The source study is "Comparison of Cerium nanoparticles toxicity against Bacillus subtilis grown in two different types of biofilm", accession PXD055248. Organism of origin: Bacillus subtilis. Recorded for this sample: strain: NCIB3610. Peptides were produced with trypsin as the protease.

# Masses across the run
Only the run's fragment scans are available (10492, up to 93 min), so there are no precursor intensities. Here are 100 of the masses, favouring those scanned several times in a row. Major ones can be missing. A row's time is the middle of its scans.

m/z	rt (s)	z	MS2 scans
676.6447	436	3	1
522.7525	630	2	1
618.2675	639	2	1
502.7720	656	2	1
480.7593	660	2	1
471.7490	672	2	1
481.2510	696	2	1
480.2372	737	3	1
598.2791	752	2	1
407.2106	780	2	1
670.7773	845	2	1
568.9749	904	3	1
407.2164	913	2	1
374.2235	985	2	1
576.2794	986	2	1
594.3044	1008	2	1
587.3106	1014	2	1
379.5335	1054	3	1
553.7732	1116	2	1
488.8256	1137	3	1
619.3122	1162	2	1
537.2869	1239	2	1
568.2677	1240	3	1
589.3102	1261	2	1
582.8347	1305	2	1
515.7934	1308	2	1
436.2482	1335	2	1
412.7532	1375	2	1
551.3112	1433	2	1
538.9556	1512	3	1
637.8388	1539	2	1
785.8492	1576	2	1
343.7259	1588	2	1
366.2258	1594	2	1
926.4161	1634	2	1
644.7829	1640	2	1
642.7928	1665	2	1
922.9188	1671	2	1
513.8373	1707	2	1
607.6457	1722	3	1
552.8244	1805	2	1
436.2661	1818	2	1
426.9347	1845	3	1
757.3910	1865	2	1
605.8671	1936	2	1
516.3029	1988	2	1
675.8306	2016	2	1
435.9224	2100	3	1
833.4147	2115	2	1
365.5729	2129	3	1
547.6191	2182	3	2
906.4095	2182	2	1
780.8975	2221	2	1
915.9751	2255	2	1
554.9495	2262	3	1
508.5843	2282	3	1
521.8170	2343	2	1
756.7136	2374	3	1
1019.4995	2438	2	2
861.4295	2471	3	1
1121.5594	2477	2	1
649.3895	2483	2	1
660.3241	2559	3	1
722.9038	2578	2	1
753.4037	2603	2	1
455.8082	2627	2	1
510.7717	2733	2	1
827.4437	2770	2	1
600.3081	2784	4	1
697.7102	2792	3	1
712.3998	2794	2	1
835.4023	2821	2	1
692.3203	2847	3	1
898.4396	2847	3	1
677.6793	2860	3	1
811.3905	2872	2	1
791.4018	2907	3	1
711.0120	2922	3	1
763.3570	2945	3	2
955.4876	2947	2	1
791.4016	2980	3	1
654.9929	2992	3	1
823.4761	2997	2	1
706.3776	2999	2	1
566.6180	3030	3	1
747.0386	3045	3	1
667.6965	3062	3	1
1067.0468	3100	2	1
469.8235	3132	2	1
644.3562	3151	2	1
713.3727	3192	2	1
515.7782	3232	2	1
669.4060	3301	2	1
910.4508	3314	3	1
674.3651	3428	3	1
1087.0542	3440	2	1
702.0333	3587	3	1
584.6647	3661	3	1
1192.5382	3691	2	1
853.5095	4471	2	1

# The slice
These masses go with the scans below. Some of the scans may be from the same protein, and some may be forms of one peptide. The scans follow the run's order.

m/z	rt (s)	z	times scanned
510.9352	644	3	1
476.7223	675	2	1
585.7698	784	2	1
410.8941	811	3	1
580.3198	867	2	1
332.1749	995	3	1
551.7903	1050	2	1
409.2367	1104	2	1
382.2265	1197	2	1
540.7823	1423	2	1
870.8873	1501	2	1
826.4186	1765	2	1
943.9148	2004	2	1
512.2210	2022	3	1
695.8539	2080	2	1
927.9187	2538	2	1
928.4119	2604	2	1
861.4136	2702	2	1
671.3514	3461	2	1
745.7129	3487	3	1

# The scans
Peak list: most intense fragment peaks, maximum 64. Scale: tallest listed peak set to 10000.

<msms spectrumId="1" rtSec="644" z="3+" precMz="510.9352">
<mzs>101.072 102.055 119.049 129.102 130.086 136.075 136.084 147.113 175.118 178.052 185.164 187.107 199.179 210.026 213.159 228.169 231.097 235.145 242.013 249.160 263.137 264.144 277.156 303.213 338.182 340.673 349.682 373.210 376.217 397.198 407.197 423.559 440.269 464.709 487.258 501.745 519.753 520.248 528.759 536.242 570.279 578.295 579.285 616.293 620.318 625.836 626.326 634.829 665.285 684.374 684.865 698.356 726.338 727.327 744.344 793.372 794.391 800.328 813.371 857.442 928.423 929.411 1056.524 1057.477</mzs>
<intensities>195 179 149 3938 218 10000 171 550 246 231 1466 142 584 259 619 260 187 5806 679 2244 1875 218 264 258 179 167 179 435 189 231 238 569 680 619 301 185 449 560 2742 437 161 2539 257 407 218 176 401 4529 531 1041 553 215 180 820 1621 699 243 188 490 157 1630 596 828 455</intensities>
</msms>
Marked peaks: [(147.113, "y1"), (303.213, "y2"), (440.269, "y3"), (698.356, "y5"), (349.682, "y5++"), (813.371, "y6"), (407.197, "y6++"), (928.423, "y7"), (464.709, "y7++"), (1056.524, "y8"), (528.759, "y8++"), (578.295, "y9++"), (634.829, "y10++"), (423.559, "y10+++"), (684.374, "y11++"), (263.137, "b2"), (376.217, "b3"), (129.102, "y1-H2O"), (130.086, "y1-NH3"), (340.673, "y5-H2O++"), (519.753, "y8-H2O++"), (520.248, "y8-NH3++"), (625.836, "y10-H2O++"), (626.326, "y10-NH3++"), (235.145, "a2"), (185.164, "internal-VI-CO"), (213.159, "internal-VI"), (228.169, "internal-VK"), (102.055, "imm. E"), (136.075, "imm. Y")]
Match: YVIVKDDEEHRK (confident)

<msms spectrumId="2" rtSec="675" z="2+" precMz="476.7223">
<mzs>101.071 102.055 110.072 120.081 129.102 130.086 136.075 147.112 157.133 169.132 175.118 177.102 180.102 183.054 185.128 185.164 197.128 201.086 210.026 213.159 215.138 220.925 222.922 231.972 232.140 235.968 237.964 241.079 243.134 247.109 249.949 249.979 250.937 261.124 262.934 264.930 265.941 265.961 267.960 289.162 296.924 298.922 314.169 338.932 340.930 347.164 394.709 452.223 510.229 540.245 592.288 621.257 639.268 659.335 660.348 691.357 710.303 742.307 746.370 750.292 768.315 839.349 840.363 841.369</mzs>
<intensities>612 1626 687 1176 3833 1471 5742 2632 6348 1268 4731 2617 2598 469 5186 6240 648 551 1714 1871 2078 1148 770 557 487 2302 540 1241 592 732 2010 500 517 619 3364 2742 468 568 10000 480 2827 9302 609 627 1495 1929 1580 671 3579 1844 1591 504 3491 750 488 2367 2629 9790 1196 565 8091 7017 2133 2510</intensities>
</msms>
Marked peaks: [(175.118, "y1"), (347.164, "y3"), (510.229, "y4"), (639.268, "y5"), (768.315, "y6"), (839.349, "y7"), (185.128, "b2"), (314.169, "b3"), (621.257, "y5-H2O"), (750.292, "y6-H2O"), (157.133, "a2"), (102.055, "imm. E"), (136.075, "imm. Y")]
Match: LAEEYGDR (confident)

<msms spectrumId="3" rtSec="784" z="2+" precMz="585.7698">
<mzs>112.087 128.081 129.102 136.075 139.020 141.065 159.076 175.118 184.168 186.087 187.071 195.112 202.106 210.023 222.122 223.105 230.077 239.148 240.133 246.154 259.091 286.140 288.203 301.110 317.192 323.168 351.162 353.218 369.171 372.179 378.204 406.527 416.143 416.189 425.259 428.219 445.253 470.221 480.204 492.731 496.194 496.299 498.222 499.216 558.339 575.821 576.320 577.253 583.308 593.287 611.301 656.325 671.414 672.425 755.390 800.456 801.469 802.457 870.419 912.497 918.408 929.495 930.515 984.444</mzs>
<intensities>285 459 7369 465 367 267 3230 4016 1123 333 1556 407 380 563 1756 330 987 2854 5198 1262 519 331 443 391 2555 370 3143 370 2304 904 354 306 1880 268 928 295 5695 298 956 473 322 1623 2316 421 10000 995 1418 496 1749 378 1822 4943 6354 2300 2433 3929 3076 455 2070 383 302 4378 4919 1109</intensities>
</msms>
Marked peaks: [(175.118, "y1"), (288.203, "y2"), (425.259, "y3"), (496.299, "y4"), (656.325, "y5"), (755.390, "y6"), (378.204, "y6++"), (870.419, "y7"), (984.444, "y8"), (492.731, "y8++"), (187.071, "b2"), (301.110, "b3"), (416.143, "b4"), (159.076, "a2"), (577.253, "prec-NH3++"), (112.087, "imm. R-NH3")]
Match: DANDVC[+57.0215]AHIR (confident)

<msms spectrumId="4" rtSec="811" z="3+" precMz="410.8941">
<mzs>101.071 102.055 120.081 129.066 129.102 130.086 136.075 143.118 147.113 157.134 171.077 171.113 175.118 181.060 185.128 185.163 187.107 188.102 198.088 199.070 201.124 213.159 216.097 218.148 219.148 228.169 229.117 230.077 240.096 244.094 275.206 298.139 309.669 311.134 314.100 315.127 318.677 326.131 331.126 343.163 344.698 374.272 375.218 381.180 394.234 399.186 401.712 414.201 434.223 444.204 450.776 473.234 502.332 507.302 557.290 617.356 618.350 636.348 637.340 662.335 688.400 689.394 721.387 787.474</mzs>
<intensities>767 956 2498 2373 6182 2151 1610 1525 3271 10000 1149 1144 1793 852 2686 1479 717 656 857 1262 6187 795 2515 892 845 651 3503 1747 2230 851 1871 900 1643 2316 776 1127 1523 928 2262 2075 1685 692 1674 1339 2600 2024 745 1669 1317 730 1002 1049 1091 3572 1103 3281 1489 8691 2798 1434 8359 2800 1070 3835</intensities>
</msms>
Marked peaks: [(147.113, "y1"), (275.206, "y2"), (374.272, "y3"), (502.332, "y4"), (617.356, "y5"), (688.400, "y6"), (344.698, "y6++"), (787.474, "y7"), (394.234, "y7++"), (450.776, "y8++"), (216.097, "b2"), (331.126, "b3"), (444.204, "b4"), (129.102, "y1-H2O"), (130.086, "y1-NH3"), (198.088, "b2-H2O"), (199.070, "b2-NH3"), (314.100, "b3-NH3"), (188.102, "a2"), (315.127, "internal-ADQ"), (101.071, "imm. Q")]
Match: TNDLVADQVKK (confident)

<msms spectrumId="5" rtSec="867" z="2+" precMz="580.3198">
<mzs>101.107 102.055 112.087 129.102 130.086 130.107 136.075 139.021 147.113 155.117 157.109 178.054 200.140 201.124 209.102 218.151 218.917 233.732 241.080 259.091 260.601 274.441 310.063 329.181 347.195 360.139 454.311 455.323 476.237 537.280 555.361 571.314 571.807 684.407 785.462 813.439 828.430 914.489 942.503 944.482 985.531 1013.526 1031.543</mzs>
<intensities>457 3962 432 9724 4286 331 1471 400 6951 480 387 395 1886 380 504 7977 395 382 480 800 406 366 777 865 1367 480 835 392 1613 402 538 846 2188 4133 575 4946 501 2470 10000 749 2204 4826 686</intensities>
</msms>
Marked peaks: [(147.113, "y1"), (218.151, "y2"), (347.195, "y3"), (476.237, "y4"), (454.311, "b4"), (555.361, "b5"), (684.407, "b6"), (813.439, "b7"), (942.503, "b8"), (1013.526, "b9"), (129.102, "y1-H2O"), (130.086, "y1-NH3"), (200.140, "y2-H2O"), (201.124, "y2-NH3"), (329.181, "y3-H2O"), (985.531, "y9-H2O"), (571.314, "prec-H2O++"), (571.807, "prec-NH3++"), (259.091, "internal-EE"), (360.139, "internal-TEE"), (101.107, "imm. K"), (102.055, "imm. E"), (112.087, "imm. R-NH3"), (130.107, "y1-H2O isotope")]
Match: RLAITEEEAK (confident)

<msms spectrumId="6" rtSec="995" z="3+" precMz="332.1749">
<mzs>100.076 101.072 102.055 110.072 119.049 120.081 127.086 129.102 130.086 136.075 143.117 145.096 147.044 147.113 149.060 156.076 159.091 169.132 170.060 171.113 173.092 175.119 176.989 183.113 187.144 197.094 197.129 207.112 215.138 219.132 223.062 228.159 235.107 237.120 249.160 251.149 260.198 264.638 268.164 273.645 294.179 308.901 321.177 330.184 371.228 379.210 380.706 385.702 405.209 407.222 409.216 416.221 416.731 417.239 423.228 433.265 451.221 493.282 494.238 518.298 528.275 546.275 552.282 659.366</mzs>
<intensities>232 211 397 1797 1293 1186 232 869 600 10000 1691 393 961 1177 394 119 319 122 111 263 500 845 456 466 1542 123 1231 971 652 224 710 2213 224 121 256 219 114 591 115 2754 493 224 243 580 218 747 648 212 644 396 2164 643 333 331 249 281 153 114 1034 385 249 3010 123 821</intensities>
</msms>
Marked peaks: [(175.119, "y1"), (409.216, "y3"), (546.275, "y4"), (273.645, "y4++"), (659.366, "y5"), (330.184, "y5++"), (380.706, "y6++"), (416.221, "y7++"), (235.107, "b2"), (528.275, "y4-H2O"), (264.638, "y4-H2O++"), (321.177, "y5-H2O++"), (407.222, "y7-H2O++"), (207.112, "a2"), (145.096, "internal-AT-CO"), (173.092, "internal-AT"), (187.144, "internal-TI-CO"), (197.129, "internal-TI-H2O"), (215.138, "internal-TI"), (251.149, "internal-IH"), (110.072, "imm. H"), (120.081, "imm. F"), (136.075, "imm. Y")]
Match: YATIHSFR (confident)

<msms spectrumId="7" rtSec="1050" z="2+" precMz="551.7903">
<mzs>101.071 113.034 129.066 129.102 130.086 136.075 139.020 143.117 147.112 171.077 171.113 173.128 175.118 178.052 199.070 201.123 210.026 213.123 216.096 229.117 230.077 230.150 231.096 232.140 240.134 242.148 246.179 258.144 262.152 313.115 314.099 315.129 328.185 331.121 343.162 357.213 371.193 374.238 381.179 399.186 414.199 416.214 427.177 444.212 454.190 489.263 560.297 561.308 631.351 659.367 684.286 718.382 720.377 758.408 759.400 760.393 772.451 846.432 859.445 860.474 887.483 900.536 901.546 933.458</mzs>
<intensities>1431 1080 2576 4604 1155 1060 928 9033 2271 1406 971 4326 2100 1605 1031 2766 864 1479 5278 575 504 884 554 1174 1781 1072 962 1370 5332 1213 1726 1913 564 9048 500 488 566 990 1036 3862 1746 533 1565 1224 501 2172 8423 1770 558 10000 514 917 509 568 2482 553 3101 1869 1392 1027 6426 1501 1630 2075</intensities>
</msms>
Against scan 4, this peptide measures about 128.09 Da lighter. Recurring here: scan 4's b2, b3 and y1. Moved by the same mass: that scan's y3 to 246.179 (y2 here), y4 to 374.238 (y3 here), y5 to 489.263 (y4 here), y6 to 560.297 (y5 here), y7 to 659.367 (y6 here).
Marked peaks: [(147.112, "y1"), (246.179, "y2"), (374.238, "y3"), (489.263, "y4"), (560.297, "y5"), (659.367, "y6"), (772.451, "y7"), (887.483, "y8"), (216.096, "b2"), (331.121, "b3"), (129.102, "y1-H2O"), (130.086, "y1-NH3"), (357.213, "y3-NH3"), (199.070, "b2-NH3"), (313.115, "b3-H2O"), (314.099, "b3-NH3"), (427.177, "b4-NH3"), (143.117, "internal-VA-CO"), (171.113, "internal-VA"), (201.123, "internal-DL-CO"), (229.117, "internal-DL"), (230.077, "internal-ND"), (315.129, "internal-ADQ"), (328.185, "internal-DLV"), (343.162, "internal-NDL"), (414.199, "internal-VADQ"), (101.071, "imm. Q")]
Match: TNDLVADQVK (confident)

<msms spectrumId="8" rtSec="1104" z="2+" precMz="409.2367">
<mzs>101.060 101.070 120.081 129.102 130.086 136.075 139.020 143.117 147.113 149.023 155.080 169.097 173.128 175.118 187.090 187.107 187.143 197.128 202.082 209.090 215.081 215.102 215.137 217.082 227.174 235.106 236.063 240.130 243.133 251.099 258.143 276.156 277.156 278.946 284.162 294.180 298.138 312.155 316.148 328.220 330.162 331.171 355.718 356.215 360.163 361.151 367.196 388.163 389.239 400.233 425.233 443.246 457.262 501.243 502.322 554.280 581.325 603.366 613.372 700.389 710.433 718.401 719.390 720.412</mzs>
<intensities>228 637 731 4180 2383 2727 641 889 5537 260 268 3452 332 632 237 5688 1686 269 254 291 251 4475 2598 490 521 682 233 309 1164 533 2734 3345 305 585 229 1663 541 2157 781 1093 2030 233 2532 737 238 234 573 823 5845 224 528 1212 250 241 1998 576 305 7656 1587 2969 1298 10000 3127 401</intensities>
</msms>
Marked peaks: [(147.113, "y1"), (276.156, "y2"), (389.239, "y3"), (502.322, "y4"), (603.366, "y5"), (718.401, "y6"), (215.102, "b2"), (316.148, "b3"), (129.102, "y1-H2O"), (130.086, "y1-NH3"), (258.143, "y2-H2O"), (700.389, "y6-H2O"), (298.138, "b3-H2O"), (187.107, "a2"), (400.233, "prec-H2O++"), (187.143, "internal-TI-CO"), (197.128, "internal-TI-H2O"), (215.137, "internal-TI"), (217.082, "internal-DT"), (227.174, "internal-IL"), (243.133, "internal-LE"), (328.220, "internal-TIL"), (356.215, "internal-ILE"), (443.246, "internal-DTIL"), (457.262, "internal-TILE")]
Match: VDTILEK (confident)

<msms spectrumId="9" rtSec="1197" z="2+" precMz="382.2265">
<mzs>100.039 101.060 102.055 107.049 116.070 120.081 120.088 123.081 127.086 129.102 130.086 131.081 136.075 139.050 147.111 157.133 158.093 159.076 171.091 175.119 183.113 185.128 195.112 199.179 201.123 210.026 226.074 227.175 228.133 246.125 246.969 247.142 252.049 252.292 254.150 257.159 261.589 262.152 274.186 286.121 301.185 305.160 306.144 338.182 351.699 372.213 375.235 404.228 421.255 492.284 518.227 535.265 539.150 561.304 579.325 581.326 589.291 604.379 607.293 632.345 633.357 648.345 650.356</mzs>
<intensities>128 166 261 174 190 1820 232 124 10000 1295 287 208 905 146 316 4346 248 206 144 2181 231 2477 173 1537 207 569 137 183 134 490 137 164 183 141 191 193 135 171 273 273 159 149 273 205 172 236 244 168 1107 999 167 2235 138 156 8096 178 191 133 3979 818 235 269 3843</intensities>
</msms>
Marked peaks: [(175.119, "y1"), (274.186, "y2"), (421.255, "y3"), (492.284, "y4"), (579.325, "y5"), (650.356, "y6"), (185.128, "b2"), (158.093, "y1-NH3"), (257.159, "y2-NH3"), (404.228, "y3-NH3"), (561.304, "y5-H2O"), (632.345, "y6-H2O"), (254.150, "b3-H2O"), (157.133, "a2"), (131.081, "internal-AS-CO"), (159.076, "internal-AS"), (247.142, "internal-FV"), (306.144, "internal-SAF"), (120.081, "imm. F")]
Match: LASAFVR (confident)

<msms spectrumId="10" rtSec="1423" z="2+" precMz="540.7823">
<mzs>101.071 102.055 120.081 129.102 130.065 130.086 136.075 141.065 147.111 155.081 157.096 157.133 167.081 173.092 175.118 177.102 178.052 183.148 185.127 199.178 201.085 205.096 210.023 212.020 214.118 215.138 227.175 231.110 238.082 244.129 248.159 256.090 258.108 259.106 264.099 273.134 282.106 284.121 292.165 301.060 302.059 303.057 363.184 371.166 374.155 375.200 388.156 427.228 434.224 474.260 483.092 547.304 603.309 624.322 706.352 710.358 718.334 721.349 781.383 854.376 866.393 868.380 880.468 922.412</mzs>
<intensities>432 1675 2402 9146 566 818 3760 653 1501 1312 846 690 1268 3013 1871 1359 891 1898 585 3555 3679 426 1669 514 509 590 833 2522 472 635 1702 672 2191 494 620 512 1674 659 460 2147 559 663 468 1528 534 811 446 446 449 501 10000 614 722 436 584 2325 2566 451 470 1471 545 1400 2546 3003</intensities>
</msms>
Marked peaks: [(147.111, "y1"), (248.159, "y2"), (363.184, "y3"), (434.224, "y4"), (547.304, "y5"), (710.358, "y6"), (880.468, "y8"), (201.085, "b2"), (258.108, "b3"), (129.102, "y1-H2O"), (130.086, "y1-NH3"), (173.092, "a2"), (102.055, "imm. E"), (136.075, "imm. Y")]
Match: AEGLYIADTK (confident)

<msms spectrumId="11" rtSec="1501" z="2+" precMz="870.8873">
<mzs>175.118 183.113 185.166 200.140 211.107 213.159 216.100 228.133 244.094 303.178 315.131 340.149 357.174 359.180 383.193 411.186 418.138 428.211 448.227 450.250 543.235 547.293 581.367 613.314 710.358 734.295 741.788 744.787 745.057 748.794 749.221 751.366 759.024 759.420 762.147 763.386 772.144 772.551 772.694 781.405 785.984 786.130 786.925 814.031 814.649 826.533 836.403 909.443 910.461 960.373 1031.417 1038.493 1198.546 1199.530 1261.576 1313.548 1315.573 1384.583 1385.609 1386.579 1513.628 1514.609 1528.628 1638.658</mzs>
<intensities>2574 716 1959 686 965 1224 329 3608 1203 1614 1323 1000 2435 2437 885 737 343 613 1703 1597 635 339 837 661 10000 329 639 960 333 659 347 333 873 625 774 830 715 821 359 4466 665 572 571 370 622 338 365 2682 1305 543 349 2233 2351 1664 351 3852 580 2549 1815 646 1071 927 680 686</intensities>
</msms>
Marked peaks: [(175.118, "y1"), (303.178, "y2"), (450.250, "y3"), (613.314, "y4"), (710.358, "y5"), (781.405, "y6"), (909.443, "y7"), (1038.493, "y8"), (1198.546, "y9"), (1313.548, "y10"), (1384.583, "y11"), (1513.628, "y12"), (228.133, "b2"), (357.174, "b3"), (428.211, "b4"), (543.235, "b5"), (960.373, "b8"), (1031.417, "b9"), (748.794, "y12-NH3++"), (211.107, "b2-NH3"), (340.149, "b3-NH3"), (411.186, "b4-NH3"), (200.140, "a2"), (244.094, "internal-NE"), (418.138, "internal-C[+57.0215]EQ")]
Match: LNEADC[+57.0215]EQAPYFQR (confident)

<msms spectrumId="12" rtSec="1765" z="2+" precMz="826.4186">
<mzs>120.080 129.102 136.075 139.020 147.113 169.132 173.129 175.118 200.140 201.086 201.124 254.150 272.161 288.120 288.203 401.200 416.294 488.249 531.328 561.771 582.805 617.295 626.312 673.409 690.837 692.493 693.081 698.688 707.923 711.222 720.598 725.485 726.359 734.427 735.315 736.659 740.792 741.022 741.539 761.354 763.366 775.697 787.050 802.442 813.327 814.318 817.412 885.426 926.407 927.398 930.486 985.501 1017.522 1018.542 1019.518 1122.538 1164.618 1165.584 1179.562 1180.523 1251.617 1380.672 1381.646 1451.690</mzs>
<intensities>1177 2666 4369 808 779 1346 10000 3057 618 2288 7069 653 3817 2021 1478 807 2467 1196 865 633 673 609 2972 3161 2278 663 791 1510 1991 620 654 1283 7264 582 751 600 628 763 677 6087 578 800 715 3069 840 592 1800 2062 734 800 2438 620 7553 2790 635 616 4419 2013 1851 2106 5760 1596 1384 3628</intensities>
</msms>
Marked peaks: [(175.118, "y1"), (288.203, "y2"), (416.294, "y3"), (531.328, "y4"), (673.409, "y6"), (802.442, "y7"), (930.486, "y8"), (1017.522, "y9"), (1164.618, "y10"), (582.805, "y10++"), (1251.617, "y11"), (626.312, "y11++"), (1380.672, "y12"), (690.837, "y12++"), (1451.690, "y13"), (726.359, "y13++"), (201.124, "b2"), (272.161, "b3"), (401.200, "b4"), (254.150, "b3-H2O"), (617.295, "b6-H2O"), (173.129, "a2"), (817.412, "prec-H2O++"), (201.086, "internal-AE"), (288.120, "internal-AES"), (120.080, "imm. F")]
Match: TVAESFSQEAADKLR (confident)

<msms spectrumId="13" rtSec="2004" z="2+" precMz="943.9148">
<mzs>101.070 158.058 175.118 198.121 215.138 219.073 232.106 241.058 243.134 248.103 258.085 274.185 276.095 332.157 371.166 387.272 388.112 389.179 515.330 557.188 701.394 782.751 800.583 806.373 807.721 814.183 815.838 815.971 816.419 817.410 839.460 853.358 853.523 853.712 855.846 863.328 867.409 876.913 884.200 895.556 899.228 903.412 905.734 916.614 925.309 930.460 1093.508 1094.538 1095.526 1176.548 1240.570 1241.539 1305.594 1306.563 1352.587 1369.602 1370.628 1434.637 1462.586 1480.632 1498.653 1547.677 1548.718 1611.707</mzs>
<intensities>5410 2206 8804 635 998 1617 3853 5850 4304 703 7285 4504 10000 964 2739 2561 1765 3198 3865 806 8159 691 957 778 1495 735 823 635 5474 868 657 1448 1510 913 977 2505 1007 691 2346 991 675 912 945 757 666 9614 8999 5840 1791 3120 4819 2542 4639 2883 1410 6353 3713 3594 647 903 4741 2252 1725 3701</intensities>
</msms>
Marked peaks: [(175.118, "y1"), (274.185, "y2"), (387.272, "y3"), (515.330, "y4"), (701.394, "y6"), (816.419, "y7"), (930.460, "y8"), (1093.508, "y9"), (1240.570, "y10"), (1369.602, "y11"), (1498.653, "y12"), (1611.707, "y13"), (806.373, "y13++"), (276.095, "b2"), (389.179, "b3"), (1352.587, "y11-NH3"), (1434.637, "y12-CH4SO"), (1480.632, "y12-H2O"), (258.085, "b2-H2O"), (371.166, "b3-H2O"), (248.103, "a2"), (215.138, "internal-LE-CO"), (243.134, "internal-LE"), (332.157, "internal-W[+31.9898]L"), (101.070, "imm. Q")]
Match: GW[+31.9898]LEEM[+15.9949]YNDGEQLVR (fairly confident)

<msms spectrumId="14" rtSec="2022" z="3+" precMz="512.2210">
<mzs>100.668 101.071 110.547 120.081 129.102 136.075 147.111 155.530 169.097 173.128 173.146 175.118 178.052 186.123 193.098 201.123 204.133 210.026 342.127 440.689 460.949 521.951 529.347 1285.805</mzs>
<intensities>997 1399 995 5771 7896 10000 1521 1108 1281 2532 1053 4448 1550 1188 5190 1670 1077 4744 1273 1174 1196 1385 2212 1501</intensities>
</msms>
Marked peaks: nothing assigned
Match: unassigned

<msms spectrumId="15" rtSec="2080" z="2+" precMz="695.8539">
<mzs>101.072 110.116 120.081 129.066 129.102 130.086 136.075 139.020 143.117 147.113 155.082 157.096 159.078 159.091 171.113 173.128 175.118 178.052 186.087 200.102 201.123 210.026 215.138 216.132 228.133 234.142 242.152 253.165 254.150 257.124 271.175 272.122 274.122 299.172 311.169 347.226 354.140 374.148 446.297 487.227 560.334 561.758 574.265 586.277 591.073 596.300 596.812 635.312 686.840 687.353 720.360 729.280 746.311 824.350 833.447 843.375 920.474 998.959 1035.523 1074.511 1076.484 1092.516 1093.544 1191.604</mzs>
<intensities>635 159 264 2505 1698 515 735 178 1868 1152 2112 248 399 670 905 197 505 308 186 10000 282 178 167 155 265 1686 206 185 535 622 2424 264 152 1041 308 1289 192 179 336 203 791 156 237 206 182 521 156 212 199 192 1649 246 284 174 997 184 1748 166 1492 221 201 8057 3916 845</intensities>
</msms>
Marked peaks: [(147.113, "y1"), (234.142, "y2"), (347.226, "y3"), (446.297, "y4"), (560.334, "y5"), (720.360, "y6"), (833.447, "y7"), (920.474, "y8"), (1035.523, "y9"), (1092.516, "y10"), (1191.604, "y11"), (596.300, "y11++"), (129.066, "b2"), (200.102, "b3"), (299.172, "b4"), (129.102, "y1-H2O"), (130.086, "y1-NH3"), (216.132, "y2-H2O"), (1074.511, "y10-H2O"), (101.072, "a2"), (271.175, "a4"), (686.840, "prec-H2O++"), (687.353, "prec-NH3++"), (143.117, "internal-AV-CO"), (157.096, "internal-VG"), (171.113, "internal-AV"), (173.128, "internal-SL-CO"), (201.123, "internal-SL"), (228.133, "internal-AVG"), (272.122, "internal-VGD"), (274.122, "internal-LC[+57.0215]"), (374.148, "internal-C[+57.0215]NV"), (487.227, "internal-LC[+57.0215]NV")]
Match: GAAVGDSLC[+57.0215]NVLSK (confident)

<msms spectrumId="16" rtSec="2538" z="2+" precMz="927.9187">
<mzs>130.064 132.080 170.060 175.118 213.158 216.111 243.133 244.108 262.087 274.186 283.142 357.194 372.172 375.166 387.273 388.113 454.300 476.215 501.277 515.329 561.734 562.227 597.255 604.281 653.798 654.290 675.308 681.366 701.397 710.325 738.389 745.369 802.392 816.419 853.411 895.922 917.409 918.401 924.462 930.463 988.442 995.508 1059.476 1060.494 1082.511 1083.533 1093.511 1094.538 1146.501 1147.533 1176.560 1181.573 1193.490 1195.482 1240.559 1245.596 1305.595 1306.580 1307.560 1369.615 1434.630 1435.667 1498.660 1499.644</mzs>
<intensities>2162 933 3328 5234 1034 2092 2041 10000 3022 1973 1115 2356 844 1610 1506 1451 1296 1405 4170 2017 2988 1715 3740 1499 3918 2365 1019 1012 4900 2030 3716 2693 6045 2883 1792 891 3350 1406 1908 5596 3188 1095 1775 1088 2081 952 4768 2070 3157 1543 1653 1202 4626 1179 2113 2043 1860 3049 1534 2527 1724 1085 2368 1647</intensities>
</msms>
Compared with scan 13, the neutral mass is about 31.99 Da lighter. Recurring here: that scan's y4, y6, y7, y8, y9, y10, y11 and y12. Shifted by that mass: scan 13's b2 to 244.108, b3 to 357.194.
Marked peaks: [(175.118, "y1"), (274.186, "y2"), (387.273, "y3"), (515.329, "y4"), (701.397, "y6"), (816.419, "y7"), (930.463, "y8"), (1093.511, "y9"), (1240.559, "y10"), (1369.615, "y11"), (1498.660, "y12"), (244.108, "b2"), (357.194, "b3"), (1176.560, "y10-CH4SO"), (597.255, "b5-H2O"), (216.111, "a2"), (895.922, "prec-CH4SO++")]
Match: GWLEEM[+15.9949]YNDGEQLVR (confident)

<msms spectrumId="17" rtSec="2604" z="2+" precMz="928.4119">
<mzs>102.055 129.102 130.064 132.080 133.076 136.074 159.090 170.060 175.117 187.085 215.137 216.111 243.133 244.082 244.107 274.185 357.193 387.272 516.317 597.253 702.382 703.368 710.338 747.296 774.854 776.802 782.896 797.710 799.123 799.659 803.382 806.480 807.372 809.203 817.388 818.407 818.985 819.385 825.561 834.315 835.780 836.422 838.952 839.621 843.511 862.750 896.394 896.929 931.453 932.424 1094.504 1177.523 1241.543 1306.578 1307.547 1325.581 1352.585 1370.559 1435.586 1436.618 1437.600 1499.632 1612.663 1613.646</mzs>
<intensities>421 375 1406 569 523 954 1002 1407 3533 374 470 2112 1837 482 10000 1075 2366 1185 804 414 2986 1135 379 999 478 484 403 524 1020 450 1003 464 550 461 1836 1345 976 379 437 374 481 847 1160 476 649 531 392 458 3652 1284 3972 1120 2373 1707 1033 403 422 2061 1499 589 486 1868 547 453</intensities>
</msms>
Compared with scan 16, the neutral mass is about 0.99 Da heavier. Shared peaks include that scan's b2, b3, y1, y2 and y3. Moved by the same mass: scan 16's y4 to 516.317, y6 to 702.382, y8 to 931.453, y9 to 1094.504, y10 to 1241.543.
Marked peaks: [(175.117, "y1"), (274.185, "y2"), (387.272, "y3"), (516.317, "y4"), (702.382, "y6"), (931.453, "y8"), (1094.504, "y9"), (1241.543, "y10"), (1499.632, "y12"), (244.107, "b2"), (357.193, "b3"), (1352.585, "y11-H2O"), (216.111, "a2"), (215.137, "internal-LE-CO"), (243.133, "internal-LE"), (102.055, "imm. E"), (136.074, "imm. Y"), (159.090, "imm. W")]
Match: GWLEEM[+15.9949]YNDGEQ[+0.9840]LVR (confident)

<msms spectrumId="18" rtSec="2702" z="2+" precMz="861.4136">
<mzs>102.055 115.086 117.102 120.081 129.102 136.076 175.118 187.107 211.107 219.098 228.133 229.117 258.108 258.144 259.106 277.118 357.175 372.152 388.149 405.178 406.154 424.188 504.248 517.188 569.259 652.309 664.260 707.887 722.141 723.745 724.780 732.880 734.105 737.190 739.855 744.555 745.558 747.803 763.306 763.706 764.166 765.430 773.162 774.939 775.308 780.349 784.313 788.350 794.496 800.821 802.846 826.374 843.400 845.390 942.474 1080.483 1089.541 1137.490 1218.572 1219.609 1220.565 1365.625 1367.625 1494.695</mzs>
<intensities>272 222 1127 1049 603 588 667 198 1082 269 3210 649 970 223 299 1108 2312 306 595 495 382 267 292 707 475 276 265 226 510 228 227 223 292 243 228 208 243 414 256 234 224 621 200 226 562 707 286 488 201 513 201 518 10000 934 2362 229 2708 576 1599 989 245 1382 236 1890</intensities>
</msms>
Marked peaks: [(175.118, "y1"), (843.400, "y7"), (942.474, "y8"), (1089.541, "y9"), (1218.572, "y10"), (1365.625, "y11"), (1494.695, "y12"), (228.133, "b2"), (357.175, "b3"), (504.248, "b4"), (780.349, "b6"), (826.374, "y7-NH3"), (211.107, "b2-NH3"), (1367.625, "b12-NH3"), (258.108, "internal-QE"), (259.106, "internal-EF-H2O"), (277.118, "internal-EF"), (405.178, "internal-QEF"), (424.188, "internal-FEF"), (102.055, "imm. E"), (120.081, "imm. F"), (136.076, "imm. Y")]
Match: VQEFEFVPTSGYYR (confident)

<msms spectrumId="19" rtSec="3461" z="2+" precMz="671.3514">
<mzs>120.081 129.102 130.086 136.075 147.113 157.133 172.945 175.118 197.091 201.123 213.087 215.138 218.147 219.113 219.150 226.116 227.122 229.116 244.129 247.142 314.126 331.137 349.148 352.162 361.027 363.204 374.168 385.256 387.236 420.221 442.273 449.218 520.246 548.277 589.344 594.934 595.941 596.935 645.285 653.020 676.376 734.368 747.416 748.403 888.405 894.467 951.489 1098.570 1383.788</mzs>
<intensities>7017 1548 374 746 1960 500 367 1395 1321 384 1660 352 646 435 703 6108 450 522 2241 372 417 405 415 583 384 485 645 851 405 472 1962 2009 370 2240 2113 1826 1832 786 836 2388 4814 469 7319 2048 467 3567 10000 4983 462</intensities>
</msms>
Marked peaks: [(175.118, "y1"), (385.256, "y3"), (442.273, "y4"), (589.344, "y5"), (676.376, "y6"), (747.416, "y7"), (894.467, "y8"), (951.489, "y9"), (1098.570, "y10"), (244.129, "b3"), (226.116, "b3-H2O"), (219.113, "internal-FA"), (219.150, "internal-VF-CO"), (247.142, "internal-VF"), (352.162, "internal-FGF"), (120.081, "imm. F")]
Match: GSVFGFASFGPIR (confident)

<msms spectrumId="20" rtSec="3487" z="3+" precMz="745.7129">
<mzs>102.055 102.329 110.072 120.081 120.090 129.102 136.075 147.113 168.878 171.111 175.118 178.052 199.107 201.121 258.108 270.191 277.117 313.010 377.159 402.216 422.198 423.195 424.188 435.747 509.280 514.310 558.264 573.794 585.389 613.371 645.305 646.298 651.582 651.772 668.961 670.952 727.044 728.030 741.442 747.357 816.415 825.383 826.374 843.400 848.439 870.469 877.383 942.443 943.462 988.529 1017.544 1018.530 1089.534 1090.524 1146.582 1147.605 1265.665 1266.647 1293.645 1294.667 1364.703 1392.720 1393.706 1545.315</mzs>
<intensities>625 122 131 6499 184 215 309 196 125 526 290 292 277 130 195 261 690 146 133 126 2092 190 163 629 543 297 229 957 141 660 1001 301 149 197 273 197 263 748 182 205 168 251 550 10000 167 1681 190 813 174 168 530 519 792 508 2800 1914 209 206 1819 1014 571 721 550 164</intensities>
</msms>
Relative to scan 18, this peptide measures about 513.30 Da heavier. Shared peaks include that scan's y1, y7 and y9. Moved by the same mass: scan 18's b2 to 741.442 (b6 here), b3 to 870.469 (b7 here), b4 to 1017.544 (b8 here), b6 to 1293.645 (b10 here).
Marked peaks: [(175.118, "y1"), (558.264, "y4"), (645.305, "y5"), (843.400, "y7"), (422.198, "y7++"), (942.443, "y8"), (1089.534, "y9"), (270.191, "b2"), (514.310, "b4"), (613.371, "b5"), (741.442, "b6"), (870.469, "b7"), (435.747, "b7++"), (1017.544, "b8"), (509.280, "b8++"), (1146.582, "b9"), (573.794, "b9++"), (1293.645, "b10"), (1392.720, "b11"), (825.383, "y7-H2O"), (826.374, "y7-NH3"), (1265.665, "a10"), (171.111, "internal-PT-CO"), (199.107, "internal-PT"), (258.108, "internal-QE"), (277.117, "internal-EF"), (102.055, "imm. E"), (120.081, "imm. F"), (136.075, "imm. Y")]
Match: RLPFVQEFEFVPTSGYYR (confident)

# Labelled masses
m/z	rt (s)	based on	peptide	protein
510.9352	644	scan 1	YVIVKDDEEHRK	spo0M
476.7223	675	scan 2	LAEEYGDR	argS
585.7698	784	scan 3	DANDVC[+57.0215]AHIR	tpiA
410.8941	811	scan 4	TNDLVADQVKK	tpiA
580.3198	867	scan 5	RLAITEEEAK	gatC
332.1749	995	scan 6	YATIHSFR	spo0M
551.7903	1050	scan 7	TNDLVADQVK	tpiA
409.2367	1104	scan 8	VDTILEK	spo0M
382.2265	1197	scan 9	LASAFVR	yuaD
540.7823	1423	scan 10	AEGLYIADTK	yuaD
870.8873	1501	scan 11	LNEADC[+57.0215]EQAPYFQR	spo0M
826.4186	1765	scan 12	TVAESFSQEAADKLR	tpiA
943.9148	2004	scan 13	GW[+31.9898]LEEM[+15.9949]YNDGEQLVR	spo0M
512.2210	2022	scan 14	unlabelled	-
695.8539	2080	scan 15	GAAVGDSLC[+57.0215]NVLSK	argS
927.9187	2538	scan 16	GWLEEM[+15.9949]YNDGEQLVR	spo0M
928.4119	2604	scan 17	GWLEEM[+15.9949]YNDGEQ[+0.9840]LVR	spo0M
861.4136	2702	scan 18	VQEFEFVPTSGYYR	spo0M
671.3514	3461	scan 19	GSVFGFASFGPIR	yuaI
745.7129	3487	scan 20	RLPFVQEFEFVPTSGYYR	spo0M

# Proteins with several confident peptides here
- Scans 1, 6, 8, 11, 13, 16, 17, 18 and 20: 7 peptides of Sporulation-control protein spo0M (spo0M, P71088). These scans cover residues 18-24, 59-78, 154-185 and 217-231 of its 258 residues.
- Scans 2 and 15: 2 peptides of Arginine--tRNA ligase (argS, P46906). These scans cover residues 145-158 and 214-221 of its 556 residues.
- Scans 3, 4, 7 and 12: 4 peptides of Triosephosphate isomerase (tpiA, P27876). These scans cover residues 139-149, 182-191 and 193-207 of its 253 residues.
- Scans 9 and 10: 2 peptides of Putative metal-sulfur cluster biosynthesis proteins YuaD (yuaD, O32079). These scans cover residues 9-18 and 146-152 of its 192 residues.